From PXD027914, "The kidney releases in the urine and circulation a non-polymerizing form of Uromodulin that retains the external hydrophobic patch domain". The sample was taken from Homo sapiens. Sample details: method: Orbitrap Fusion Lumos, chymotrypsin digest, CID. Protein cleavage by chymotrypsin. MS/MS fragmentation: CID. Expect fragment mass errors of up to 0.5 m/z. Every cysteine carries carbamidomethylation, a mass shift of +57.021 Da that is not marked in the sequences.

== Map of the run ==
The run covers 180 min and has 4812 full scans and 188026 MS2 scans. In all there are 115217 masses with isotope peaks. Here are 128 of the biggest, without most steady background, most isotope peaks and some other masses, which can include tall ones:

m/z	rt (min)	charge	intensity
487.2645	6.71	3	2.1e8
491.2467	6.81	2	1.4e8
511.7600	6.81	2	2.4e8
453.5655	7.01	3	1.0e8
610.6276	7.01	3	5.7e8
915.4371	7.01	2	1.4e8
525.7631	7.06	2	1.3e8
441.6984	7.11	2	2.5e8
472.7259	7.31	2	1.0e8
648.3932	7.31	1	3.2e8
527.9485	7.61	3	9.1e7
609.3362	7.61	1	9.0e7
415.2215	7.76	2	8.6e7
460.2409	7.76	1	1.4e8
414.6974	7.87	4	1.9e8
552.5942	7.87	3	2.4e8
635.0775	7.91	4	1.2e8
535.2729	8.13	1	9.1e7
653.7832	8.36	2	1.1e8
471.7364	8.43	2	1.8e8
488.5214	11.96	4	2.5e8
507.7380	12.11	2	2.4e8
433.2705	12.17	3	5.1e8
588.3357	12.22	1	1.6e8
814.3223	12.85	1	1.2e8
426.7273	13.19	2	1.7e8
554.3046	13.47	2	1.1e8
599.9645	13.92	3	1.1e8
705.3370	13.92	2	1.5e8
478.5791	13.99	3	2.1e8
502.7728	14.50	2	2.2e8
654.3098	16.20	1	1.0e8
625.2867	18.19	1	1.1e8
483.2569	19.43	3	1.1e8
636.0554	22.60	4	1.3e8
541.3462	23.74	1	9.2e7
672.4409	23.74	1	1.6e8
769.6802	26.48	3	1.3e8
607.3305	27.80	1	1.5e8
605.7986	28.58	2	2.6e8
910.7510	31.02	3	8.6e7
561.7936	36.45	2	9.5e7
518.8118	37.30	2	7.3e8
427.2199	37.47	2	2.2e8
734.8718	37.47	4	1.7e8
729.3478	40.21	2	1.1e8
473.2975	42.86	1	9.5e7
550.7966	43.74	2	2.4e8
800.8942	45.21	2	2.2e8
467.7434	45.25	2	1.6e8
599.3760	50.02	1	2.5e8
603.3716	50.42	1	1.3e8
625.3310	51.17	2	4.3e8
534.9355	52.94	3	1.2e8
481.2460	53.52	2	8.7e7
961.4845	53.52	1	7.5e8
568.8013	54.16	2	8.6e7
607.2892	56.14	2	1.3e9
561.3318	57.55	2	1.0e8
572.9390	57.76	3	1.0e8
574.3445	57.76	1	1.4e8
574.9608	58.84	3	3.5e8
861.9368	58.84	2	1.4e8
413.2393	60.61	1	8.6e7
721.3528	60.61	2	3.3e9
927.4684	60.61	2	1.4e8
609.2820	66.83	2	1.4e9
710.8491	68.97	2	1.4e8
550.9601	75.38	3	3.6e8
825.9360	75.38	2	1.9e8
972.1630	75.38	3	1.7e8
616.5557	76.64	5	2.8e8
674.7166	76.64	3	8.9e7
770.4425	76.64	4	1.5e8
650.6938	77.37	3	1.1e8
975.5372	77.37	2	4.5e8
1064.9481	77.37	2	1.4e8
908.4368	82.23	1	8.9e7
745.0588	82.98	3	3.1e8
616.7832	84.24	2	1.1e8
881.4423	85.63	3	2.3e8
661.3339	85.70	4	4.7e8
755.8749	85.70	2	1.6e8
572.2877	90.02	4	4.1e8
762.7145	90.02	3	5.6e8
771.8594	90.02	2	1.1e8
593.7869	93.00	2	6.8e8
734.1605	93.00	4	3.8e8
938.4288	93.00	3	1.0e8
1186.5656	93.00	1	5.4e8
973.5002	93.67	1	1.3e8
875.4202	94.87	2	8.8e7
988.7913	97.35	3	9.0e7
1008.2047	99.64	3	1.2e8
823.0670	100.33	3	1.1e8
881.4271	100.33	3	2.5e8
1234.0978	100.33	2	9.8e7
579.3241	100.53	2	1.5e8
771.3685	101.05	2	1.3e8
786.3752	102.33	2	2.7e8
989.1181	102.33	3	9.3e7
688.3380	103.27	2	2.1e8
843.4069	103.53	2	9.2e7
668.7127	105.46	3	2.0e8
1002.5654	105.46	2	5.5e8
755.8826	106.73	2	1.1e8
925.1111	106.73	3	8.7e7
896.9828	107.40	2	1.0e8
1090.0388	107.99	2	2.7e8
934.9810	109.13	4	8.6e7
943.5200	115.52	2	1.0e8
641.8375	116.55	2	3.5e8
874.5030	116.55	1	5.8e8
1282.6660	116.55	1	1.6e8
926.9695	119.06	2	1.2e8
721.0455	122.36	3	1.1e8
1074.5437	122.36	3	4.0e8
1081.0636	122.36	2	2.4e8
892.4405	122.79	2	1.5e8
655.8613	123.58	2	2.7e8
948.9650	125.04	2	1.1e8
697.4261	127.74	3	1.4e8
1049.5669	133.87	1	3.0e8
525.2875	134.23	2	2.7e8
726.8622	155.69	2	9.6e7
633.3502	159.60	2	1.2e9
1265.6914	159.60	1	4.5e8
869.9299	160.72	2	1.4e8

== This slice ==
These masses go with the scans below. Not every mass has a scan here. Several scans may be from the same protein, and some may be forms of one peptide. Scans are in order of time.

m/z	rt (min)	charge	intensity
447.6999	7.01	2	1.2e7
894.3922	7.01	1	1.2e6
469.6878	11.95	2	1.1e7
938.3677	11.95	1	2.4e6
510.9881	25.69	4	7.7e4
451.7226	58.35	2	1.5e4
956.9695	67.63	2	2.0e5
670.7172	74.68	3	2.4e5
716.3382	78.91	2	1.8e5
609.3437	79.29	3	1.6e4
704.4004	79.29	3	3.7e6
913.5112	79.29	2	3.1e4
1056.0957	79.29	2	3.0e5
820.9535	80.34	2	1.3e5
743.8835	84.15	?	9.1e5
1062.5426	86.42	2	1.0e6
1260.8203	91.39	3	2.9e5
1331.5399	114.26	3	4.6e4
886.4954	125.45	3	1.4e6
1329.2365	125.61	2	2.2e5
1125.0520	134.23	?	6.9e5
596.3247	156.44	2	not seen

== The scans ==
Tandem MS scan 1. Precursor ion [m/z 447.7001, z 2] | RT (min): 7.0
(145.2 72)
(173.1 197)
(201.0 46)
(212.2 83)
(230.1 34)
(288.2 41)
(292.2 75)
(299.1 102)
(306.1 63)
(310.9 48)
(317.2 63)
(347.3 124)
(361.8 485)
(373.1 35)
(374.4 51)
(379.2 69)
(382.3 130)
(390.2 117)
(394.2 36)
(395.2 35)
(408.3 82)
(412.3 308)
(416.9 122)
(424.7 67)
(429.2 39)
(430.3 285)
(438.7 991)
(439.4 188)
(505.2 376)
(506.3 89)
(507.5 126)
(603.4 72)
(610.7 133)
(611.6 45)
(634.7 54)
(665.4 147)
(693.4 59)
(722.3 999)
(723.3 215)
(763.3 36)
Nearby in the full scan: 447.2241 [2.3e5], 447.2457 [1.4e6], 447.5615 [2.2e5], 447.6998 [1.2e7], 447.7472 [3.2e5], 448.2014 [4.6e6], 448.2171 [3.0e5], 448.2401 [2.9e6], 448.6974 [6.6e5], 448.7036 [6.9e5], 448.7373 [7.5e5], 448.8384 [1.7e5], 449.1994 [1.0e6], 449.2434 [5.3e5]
Annotation: 292.2 y2, 505.2 y4, 665.4 y5, 722.3 y6, 361.8 y6++, 412.3 y7++, 173.1 b2, 230.1 b3, 390.2 b4, 603.4 b6, 763.3 b7, 382.3 b7++, 430.3 y3-H2O, 212.2 b3-H2O, 429.2 b5-H2O, 145.2 a2, 438.7 prec-H2O++, 506.3 y4 13C, 723.3 y6 13C
Assignment: ATGCGRCL
Certainty: 99%

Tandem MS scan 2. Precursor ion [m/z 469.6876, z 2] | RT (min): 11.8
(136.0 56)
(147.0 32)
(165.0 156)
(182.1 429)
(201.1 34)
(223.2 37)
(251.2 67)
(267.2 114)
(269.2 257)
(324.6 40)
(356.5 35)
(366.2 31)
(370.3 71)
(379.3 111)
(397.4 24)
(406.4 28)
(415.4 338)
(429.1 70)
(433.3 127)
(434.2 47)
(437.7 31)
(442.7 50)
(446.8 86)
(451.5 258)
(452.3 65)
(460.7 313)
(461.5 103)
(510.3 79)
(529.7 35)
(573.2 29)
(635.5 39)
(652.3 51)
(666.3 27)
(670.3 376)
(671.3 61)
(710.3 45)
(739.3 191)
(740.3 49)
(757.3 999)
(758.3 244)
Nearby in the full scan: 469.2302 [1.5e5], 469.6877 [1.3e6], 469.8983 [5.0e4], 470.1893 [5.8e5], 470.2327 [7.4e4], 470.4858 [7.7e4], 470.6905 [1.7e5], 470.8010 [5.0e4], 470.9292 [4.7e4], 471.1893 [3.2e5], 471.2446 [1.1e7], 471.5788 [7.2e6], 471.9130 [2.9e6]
Annotation: 182.1 y1, 269.2 y2, 429.1 y3, 573.2 y5, 710.3 y6, 366.2 b3, 510.3 b5, 670.3 b6, 757.3 b7, 379.3 b7++, 251.2 y2-H2O, 652.3 b6-H2O, 739.3 b7-H2O, 201.1 a2, 460.7 prec-H2O++, 136.0 immonium Y, 671.3 b6 13C, 740.3 b7-H2O 13C, 758.3 b7 13C
Assignment: DLHGSCSY
Certainty: 99%

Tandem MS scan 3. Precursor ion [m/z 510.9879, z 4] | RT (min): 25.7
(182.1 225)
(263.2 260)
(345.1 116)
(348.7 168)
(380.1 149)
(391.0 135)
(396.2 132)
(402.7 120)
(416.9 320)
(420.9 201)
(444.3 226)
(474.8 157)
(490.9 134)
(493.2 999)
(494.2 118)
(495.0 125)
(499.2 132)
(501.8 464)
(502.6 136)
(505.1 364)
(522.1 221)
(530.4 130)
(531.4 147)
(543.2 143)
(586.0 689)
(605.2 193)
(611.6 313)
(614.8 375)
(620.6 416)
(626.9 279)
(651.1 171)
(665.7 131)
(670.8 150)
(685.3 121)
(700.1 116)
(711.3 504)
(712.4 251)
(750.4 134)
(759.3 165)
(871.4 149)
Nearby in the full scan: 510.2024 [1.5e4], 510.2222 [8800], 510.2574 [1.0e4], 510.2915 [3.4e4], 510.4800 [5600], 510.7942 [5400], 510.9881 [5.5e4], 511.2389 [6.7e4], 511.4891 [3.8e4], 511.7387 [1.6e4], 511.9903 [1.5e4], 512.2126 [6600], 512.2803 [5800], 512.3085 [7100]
Annotation: 182.1 y1, 543.2 y4, 711.3 y6, 871.4 y7, 605.2 y10++, 685.3 y11++, 759.3 y12++, 263.2 b4++, 416.9 b6++, 522.1 b8++, 586.0 b9++, 391.0 b9+++, 665.7 b10++, 620.6 b15+++, 712.4 y6 13C
Assignment: RRPDFCPLQCPAHSHY
Certainty: 99%

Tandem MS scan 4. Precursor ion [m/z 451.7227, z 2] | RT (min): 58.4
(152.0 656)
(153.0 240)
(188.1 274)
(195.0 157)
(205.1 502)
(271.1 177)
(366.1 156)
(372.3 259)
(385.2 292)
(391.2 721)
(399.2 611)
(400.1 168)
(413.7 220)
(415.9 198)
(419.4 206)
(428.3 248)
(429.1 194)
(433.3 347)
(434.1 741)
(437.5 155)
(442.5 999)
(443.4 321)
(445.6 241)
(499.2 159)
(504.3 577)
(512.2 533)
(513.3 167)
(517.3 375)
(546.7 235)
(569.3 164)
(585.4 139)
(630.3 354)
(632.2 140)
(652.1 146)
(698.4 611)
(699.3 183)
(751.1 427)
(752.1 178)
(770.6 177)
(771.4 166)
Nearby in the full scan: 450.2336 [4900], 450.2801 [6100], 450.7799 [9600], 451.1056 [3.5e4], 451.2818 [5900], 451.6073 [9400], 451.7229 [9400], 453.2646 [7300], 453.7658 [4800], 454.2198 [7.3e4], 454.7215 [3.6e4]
Annotation: 205.1 y1, 391.2 y3, 504.3 y4, 632.2 y5, 271.1 b4, 399.2 b5, 512.2 b6, 569.3 b7, 698.4 b8, 188.1 y1-NH3, 442.5 prec-H2O++, 400.1 b5 13C, 513.3 b6 13C, 699.3 b8 13C
Assignment: AAGAQLGEW
Certainty: 99%

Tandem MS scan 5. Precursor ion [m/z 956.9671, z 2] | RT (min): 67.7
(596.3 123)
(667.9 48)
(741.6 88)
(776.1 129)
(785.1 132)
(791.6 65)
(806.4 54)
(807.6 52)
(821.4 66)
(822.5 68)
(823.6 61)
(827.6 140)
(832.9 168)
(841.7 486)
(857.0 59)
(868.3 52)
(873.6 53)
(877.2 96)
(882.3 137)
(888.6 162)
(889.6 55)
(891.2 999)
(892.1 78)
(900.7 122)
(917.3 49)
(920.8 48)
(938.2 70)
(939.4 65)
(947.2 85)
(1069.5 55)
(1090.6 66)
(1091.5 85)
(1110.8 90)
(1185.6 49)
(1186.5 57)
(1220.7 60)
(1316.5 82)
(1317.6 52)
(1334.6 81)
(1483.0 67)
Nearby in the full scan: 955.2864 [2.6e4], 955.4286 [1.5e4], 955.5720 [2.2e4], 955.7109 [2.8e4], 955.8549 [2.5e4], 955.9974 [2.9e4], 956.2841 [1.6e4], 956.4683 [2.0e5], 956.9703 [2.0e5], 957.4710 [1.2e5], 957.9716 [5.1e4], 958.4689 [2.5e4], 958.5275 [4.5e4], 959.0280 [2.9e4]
Annotation: 822.5 y7, 1091.5 y10, 857.0 y15++, 596.3 b5, 821.4 b7, 1090.6 b10, 1334.6 b12, 741.6 b13++, 785.1 b14++, 841.7 b15++, 891.2 b16++, 1316.5 b12-H2O or y12
Assignment: AQVCHPKPGDEDFSIVL isolated at M+1
Certainty: 99%

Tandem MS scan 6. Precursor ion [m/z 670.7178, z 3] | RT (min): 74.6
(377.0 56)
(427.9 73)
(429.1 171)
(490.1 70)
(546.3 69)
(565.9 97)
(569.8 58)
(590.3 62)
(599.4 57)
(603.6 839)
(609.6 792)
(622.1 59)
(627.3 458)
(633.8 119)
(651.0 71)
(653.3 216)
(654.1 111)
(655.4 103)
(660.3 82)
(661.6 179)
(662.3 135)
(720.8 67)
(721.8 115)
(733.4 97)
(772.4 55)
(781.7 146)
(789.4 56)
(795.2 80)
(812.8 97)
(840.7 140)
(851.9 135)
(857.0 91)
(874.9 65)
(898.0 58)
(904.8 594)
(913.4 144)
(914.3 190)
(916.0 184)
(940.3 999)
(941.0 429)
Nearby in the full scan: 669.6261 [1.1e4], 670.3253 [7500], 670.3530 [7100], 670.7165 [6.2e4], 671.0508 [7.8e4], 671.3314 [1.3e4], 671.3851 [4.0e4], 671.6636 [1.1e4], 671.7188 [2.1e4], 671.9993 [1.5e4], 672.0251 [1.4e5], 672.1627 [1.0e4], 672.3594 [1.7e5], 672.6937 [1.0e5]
Annotation: none
Assignment: no confident match

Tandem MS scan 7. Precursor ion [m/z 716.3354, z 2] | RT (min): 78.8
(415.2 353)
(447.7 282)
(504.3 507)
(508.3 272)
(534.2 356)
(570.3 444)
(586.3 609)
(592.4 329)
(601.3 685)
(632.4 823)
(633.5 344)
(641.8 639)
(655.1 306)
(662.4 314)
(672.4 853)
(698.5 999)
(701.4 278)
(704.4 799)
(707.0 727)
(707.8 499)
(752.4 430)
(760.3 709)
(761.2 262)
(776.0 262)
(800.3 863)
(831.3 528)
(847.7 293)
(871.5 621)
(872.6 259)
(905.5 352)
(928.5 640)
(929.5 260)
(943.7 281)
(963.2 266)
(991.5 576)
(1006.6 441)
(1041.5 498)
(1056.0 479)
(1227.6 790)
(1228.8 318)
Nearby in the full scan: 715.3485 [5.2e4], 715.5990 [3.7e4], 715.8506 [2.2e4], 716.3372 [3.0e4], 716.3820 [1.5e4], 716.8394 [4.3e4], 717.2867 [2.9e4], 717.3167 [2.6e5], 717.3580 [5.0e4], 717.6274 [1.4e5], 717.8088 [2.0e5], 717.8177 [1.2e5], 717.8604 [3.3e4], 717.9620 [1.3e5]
Compared with scan 4, the neutral mass is about 529.23 Da heavier. Shared peaks include scan 4's y4 and y5. Moved by the same mass: that scan's b4 to 800.3 (b9 here), b5 to 928.5 (b10 here), b6 to 1041.5 (b11 here), b8 to 1227.6 (b13 here).
Annotation: 504.3 y4, 632.4 y5, 760.3 y7, 831.3 y8, 601.3 b6, 672.4 b7, 800.3 b9, 928.5 b10, 1041.5 b11, 1227.6 b13, 701.4 a8, 633.5 y5 13C, 761.2 y7 13C, 929.5 b10 13C, 1228.8 b13 13C
Assignment: VAACQAAGAQLGEW
Certainty: 90%

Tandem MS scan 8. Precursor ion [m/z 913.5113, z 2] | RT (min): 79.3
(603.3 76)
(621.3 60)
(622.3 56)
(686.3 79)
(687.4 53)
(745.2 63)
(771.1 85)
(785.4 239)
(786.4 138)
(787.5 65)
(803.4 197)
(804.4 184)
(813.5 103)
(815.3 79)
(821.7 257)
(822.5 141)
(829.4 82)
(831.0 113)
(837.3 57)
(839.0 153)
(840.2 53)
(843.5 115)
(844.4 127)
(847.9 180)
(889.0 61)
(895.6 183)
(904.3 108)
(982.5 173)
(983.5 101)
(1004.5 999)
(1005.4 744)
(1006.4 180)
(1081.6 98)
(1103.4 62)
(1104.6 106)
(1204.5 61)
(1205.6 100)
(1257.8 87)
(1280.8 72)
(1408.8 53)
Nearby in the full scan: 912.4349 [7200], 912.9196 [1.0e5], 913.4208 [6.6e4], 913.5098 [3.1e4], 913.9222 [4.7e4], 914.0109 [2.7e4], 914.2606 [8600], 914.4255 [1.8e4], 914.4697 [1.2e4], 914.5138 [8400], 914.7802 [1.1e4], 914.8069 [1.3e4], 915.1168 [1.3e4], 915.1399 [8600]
Annotation: 745.2 y8, 844.4 y9, 1257.8 y13, 815.3 y17++, 895.6 b9, 982.5 b10, 1081.6 b11, 1280.8 b13, 1408.8 b15, 847.9 b18++, 904.3 prec-H2O++, 983.5 b10 13C
Assignment: PVSVADGRISVAQGASKAL
Certainty: 90%

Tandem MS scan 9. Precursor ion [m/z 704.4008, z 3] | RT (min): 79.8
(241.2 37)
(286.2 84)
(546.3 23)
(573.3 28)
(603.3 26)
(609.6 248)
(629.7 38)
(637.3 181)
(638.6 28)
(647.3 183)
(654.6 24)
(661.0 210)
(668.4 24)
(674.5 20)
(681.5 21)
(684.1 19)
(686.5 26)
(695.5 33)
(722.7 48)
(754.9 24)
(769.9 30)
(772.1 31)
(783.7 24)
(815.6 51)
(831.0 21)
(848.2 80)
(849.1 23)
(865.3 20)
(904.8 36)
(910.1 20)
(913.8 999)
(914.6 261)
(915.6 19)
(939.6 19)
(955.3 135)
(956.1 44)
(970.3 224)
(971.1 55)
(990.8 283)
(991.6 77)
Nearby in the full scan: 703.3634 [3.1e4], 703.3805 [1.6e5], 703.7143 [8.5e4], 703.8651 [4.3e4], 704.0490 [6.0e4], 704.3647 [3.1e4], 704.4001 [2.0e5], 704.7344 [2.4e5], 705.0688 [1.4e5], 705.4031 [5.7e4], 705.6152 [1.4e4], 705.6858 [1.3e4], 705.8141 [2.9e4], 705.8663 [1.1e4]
Annotation: 546.3 y6, 629.7 y13++, 722.7 y15++, 772.1 y16++, 815.6 y17++, 865.3 y18++, 913.8 y19++, 609.6 y19+++, 970.3 y20++, 647.3 y20+++, 286.2 b3, 668.4 b7, 783.7 b16++, 955.3 b20++, 637.3 b20+++, 990.8 b21++, 661.0 b21+++
Assignment: TALPVSVADGRISVAQGASKAL
Certainty: 99%

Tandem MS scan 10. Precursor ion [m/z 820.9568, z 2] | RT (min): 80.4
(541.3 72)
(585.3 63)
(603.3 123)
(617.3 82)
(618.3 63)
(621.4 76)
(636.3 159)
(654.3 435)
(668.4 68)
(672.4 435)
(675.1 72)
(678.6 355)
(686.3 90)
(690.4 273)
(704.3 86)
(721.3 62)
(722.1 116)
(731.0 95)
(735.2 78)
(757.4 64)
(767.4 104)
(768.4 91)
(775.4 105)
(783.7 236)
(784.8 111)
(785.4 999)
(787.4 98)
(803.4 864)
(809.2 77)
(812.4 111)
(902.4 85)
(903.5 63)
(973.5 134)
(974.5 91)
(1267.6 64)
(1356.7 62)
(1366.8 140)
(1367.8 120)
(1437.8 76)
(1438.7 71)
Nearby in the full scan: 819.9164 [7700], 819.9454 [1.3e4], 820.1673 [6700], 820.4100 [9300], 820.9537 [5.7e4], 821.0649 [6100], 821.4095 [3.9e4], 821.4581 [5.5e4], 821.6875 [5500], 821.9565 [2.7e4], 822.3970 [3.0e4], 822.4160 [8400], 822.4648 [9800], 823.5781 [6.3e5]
Against scan 9, the neutral mass is about 470.28 Da lighter. Recurring here: that scan's b7 and b16++. Moved by the same mass, divided by the ion's charge: scan 9's y19++ to 678.6 (y14++ here), y20++ to 735.2 (y15++ here).
Annotation: 787.4 y8, 902.4 y9, 973.5 y10, 678.6 y14++, 735.2 y15++, 668.4 b7, 1267.6 b13, 1366.8 b14, 1437.8 b15, 783.7 b16++, 721.3 b8-H2O, 541.3 a6, 974.5 y10 13C, 1367.8 b14 13C, 1438.7 b15 13C
Assignment: TALPVSVADGRISVAQG
Certainty: 99%

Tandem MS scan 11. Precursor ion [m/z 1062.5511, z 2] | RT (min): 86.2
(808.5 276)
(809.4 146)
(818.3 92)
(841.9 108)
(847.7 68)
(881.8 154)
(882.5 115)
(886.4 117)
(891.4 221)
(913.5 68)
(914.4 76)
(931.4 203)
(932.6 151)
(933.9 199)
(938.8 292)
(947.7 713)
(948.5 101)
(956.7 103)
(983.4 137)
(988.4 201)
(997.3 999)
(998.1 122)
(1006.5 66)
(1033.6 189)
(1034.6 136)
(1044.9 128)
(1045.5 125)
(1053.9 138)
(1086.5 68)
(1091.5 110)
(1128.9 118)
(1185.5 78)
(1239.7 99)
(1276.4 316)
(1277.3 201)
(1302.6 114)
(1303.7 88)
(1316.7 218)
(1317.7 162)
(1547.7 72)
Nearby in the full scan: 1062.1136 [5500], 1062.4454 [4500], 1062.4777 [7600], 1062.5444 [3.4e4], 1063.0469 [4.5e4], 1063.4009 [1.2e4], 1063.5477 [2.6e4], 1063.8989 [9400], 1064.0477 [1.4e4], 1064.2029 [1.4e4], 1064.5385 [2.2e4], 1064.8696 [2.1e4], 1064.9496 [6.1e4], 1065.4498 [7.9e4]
Annotation: 1091.5 y10, 1316.7 y12, 956.7 y17++, 808.5 b7, 1033.6 b9, 1302.6 b12, 997.3 b18++, 947.7 b17++ or y17-H2O++, 809.4 b7 13C, 1034.6 b9 13C, 1303.7 b12 13C, 1317.7 y12 13C
Assignment: VLAQVCHPKPGDEDFSIVL
Certainty: 90%

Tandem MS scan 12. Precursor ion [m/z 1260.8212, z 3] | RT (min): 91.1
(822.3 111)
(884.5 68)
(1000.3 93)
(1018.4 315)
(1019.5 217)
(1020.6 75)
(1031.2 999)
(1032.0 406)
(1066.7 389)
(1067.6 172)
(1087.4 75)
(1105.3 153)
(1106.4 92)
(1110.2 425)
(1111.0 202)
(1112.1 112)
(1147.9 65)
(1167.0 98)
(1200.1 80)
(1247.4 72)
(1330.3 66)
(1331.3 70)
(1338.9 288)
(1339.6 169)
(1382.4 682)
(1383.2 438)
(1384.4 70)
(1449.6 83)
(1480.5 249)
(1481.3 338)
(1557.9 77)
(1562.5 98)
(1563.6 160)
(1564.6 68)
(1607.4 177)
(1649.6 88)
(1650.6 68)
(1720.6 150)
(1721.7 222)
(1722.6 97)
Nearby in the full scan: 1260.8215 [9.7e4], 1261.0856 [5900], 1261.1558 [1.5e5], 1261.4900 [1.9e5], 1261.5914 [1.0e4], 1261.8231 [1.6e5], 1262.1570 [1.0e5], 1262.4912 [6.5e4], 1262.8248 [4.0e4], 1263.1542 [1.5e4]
Annotation: 1031.2 y18++, 1066.7 y19++, 1110.2 y20++, 1338.9 y24++, 1382.4 y25++, 1480.5 y27++, 822.3 b7, 1018.4 b9, 1105.3 b10, 1449.6 b13, 1562.5 b14, 1649.6 b15, 1720.6 b16, 1000.3 b9-H2O, 1087.4 b10-H2O, 1247.4 b11-H2O, 1019.5 b9 13C, 1106.4 b10 13C, 1650.6 b15 13C
Assignment: ELCGDSCPVSCPSLSAPEGCESACREGCVCDAGF
Certainty: 90%

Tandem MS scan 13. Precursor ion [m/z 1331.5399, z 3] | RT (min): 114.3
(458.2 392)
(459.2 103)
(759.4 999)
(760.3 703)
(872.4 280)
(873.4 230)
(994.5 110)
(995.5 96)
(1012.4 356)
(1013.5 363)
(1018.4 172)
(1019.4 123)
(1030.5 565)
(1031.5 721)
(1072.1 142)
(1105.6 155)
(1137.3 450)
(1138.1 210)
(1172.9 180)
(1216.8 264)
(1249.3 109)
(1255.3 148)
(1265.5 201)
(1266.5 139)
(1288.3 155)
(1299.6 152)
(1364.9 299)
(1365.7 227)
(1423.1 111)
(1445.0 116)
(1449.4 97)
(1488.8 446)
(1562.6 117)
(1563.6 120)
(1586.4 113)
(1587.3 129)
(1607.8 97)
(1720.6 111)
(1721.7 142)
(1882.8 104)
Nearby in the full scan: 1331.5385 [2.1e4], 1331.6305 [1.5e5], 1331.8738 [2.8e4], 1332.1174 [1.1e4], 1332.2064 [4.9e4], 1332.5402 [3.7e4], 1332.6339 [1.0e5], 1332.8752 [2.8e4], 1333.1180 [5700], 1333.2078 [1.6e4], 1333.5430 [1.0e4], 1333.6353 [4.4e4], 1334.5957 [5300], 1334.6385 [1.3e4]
Against scan 12, the neutral mass is about 212.16 Da heavier. The peaks in common include that scan's b9, b10, b13, b14 and b16. Shifted by that mass, divided by the ion's charge: that scan's y18++ to 1137.3 (y20++ here), y19++ to 1172.9 (y21++ here), y24++ to 1445.0 (y26++ here), y27++ to 1586.4 (y29++ here).
Annotation: 1137.3 y20++, 1172.9 y21++, 1364.9 y25++, 1445.0 y26++, 1586.4 y29++, 1018.4 b9, 1105.6 b10, 1265.5 b11, 1449.4 b13, 1562.6 b14, 1720.6 b16, 1019.4 b9 13C, 1266.5 b11 13C, 1563.6 b14 13C, 1721.7 b16 13C
Assignment: ELCGDSCPVSCPSLSAPEGCESACREGCVCDAGFVL
Certainty: 90%

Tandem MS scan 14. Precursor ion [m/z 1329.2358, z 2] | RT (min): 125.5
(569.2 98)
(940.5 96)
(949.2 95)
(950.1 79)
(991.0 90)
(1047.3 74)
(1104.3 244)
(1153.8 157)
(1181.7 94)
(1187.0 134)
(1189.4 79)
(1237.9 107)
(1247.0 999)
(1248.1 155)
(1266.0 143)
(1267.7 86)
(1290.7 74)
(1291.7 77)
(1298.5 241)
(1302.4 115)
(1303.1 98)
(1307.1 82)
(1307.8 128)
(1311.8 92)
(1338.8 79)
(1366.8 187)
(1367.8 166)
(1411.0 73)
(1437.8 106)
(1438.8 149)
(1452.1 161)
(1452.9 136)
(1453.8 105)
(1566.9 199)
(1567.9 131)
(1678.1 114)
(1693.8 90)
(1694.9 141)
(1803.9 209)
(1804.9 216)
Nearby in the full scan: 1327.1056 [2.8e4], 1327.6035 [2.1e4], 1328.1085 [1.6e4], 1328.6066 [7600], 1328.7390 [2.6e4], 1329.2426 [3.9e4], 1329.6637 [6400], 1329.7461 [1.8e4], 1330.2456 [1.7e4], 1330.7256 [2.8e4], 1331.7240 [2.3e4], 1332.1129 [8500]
Against scan 10, this peptide measures about 1016.56 Da heavier. The peaks in common include that scan's b13, b14 and b15. Moved by the same mass, divided by the ion's charge: that scan's y8 to 1803.9 (y18 here), y14++ to 1187.0 (y24++ here).
Annotation: 1291.7 y13, 1803.9 y18, 1187.0 y24++, 569.2 b6, 1267.7 b13, 1366.8 b14, 1437.8 b15, 1566.9 b16, 1694.9 b18, 1104.3 b23++, 1153.8 b24++, 1189.4 b25++, 1247.0 b26++, 1338.8 a14, 1367.8 b14 13C, 1567.9 b16 13C, 1804.9 y18 13C
Assignment: TALPVSVADGRISVAQ(+0.98)GASKALLVADF
Certainty: 90%

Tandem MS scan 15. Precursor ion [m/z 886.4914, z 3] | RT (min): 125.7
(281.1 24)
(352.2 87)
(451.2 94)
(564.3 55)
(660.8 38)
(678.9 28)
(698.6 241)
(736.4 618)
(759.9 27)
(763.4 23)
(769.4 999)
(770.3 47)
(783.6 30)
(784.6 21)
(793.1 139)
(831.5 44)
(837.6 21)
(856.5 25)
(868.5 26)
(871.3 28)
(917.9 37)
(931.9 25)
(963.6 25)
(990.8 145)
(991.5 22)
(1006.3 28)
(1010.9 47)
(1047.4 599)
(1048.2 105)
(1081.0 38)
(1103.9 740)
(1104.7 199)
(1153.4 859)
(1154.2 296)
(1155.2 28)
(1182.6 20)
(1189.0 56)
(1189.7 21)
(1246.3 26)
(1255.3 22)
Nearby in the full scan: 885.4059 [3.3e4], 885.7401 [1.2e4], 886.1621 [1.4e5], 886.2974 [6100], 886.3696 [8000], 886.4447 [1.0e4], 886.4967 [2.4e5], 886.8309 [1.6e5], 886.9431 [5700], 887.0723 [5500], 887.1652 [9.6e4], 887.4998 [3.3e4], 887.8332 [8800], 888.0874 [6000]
Annotation: 281.1 y2, 352.2 y3, 451.2 y4, 564.3 y5, 963.6 y9, 783.6 b16++, 990.8 b21++, 1047.4 b22++, 698.6 b22+++, 1103.9 b23++, 736.4 b23+++, 1153.4 b24++, 769.4 b24+++, 1189.0 b25++, 793.1 b25+++, 1246.3 b26++
Assignment: TALPVSVADGRISVAQGASKALLVADF isolated at M+1
Certainty: 40%
Alternatives: TALPVSVADGRISVAQ(+0.98)GASKALLVADF, probability 35%; something else, probability 25%
A deamidated peptide is hard to tell from a heavier isotope of the unmodified one.

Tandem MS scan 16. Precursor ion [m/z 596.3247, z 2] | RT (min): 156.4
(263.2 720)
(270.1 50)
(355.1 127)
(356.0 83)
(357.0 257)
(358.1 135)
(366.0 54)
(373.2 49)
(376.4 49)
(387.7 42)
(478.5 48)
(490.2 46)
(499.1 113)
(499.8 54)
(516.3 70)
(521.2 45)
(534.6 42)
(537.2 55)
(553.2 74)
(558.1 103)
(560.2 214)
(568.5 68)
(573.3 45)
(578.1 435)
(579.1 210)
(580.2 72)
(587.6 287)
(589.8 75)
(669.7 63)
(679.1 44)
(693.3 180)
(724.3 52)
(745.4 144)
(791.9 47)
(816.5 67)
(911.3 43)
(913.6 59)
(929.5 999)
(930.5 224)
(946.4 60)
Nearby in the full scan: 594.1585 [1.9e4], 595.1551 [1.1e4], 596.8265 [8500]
Annotation: 263.2 y2, 693.3 y6, 745.4 b7, 816.5 b8, 929.5 b9, 587.6 prec-H2O++, 930.5 b9 13C
Assignment: QVDGVFVALPF
Certainty: 85%
Alternatives: something else, probability 15%

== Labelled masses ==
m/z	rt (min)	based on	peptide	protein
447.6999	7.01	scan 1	ATGCGRCL	FCGBP
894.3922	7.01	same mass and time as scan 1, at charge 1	ATGCGRCL	FCGBP
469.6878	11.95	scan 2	DLHGSCSY	FCGBP
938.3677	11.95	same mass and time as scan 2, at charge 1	DLHGSCSY	FCGBP
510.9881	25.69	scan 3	RRPDFCPLQCPAHSHY	FCGBP
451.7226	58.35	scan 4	AAGAQLGEW	FCGBP
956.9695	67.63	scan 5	AQVCHPKPGDEDFSIVL isolated at M+1	FCGBP
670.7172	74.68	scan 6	unknown	-
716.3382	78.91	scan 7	VAACQAAGAQLGEW	FCGBP
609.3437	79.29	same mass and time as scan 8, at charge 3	PVSVADGRISVAQGASKAL	FCGBP
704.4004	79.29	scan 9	TALPVSVADGRISVAQGASKAL	FCGBP
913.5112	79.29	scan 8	PVSVADGRISVAQGASKAL	FCGBP
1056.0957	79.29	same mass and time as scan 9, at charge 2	TALPVSVADGRISVAQGASKAL	FCGBP
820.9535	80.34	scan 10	TALPVSVADGRISVAQG	FCGBP
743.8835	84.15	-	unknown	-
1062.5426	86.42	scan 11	VLAQVCHPKPGDEDFSIVL	FCGBP
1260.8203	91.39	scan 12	ELCGDSCPVSCPSLSAPEGCESACREGCVCDAGF	FCGBP
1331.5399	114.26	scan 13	ELCGDSCPVSCPSLSAPEGCESACREGCVCDAGFVL	FCGBP
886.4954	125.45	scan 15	TALPVSVADGRISVAQGASKALLVADF isolated at M+1 (only a guess)	FCGBP, if the peptide is right
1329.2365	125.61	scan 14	TALPVSVADGRISVAQ(+0.98)GASKALLVADF	FCGBP
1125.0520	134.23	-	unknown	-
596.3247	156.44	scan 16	QVDGVFVALPF	FCGBP

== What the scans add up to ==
- Scans 1, 2, 3, 4, 5, 7, 8, 9, 10, 11, 12, 13, 14 and 16: 14 peptides of IgGFc-binding protein (FCGBP, Q9Y6R7). These scans cover residues 4163-4189, 4554-4564, 4716-4781, 4850-4857 and 4873-4899 of its 5405 residues. Scan 15 may belong here too.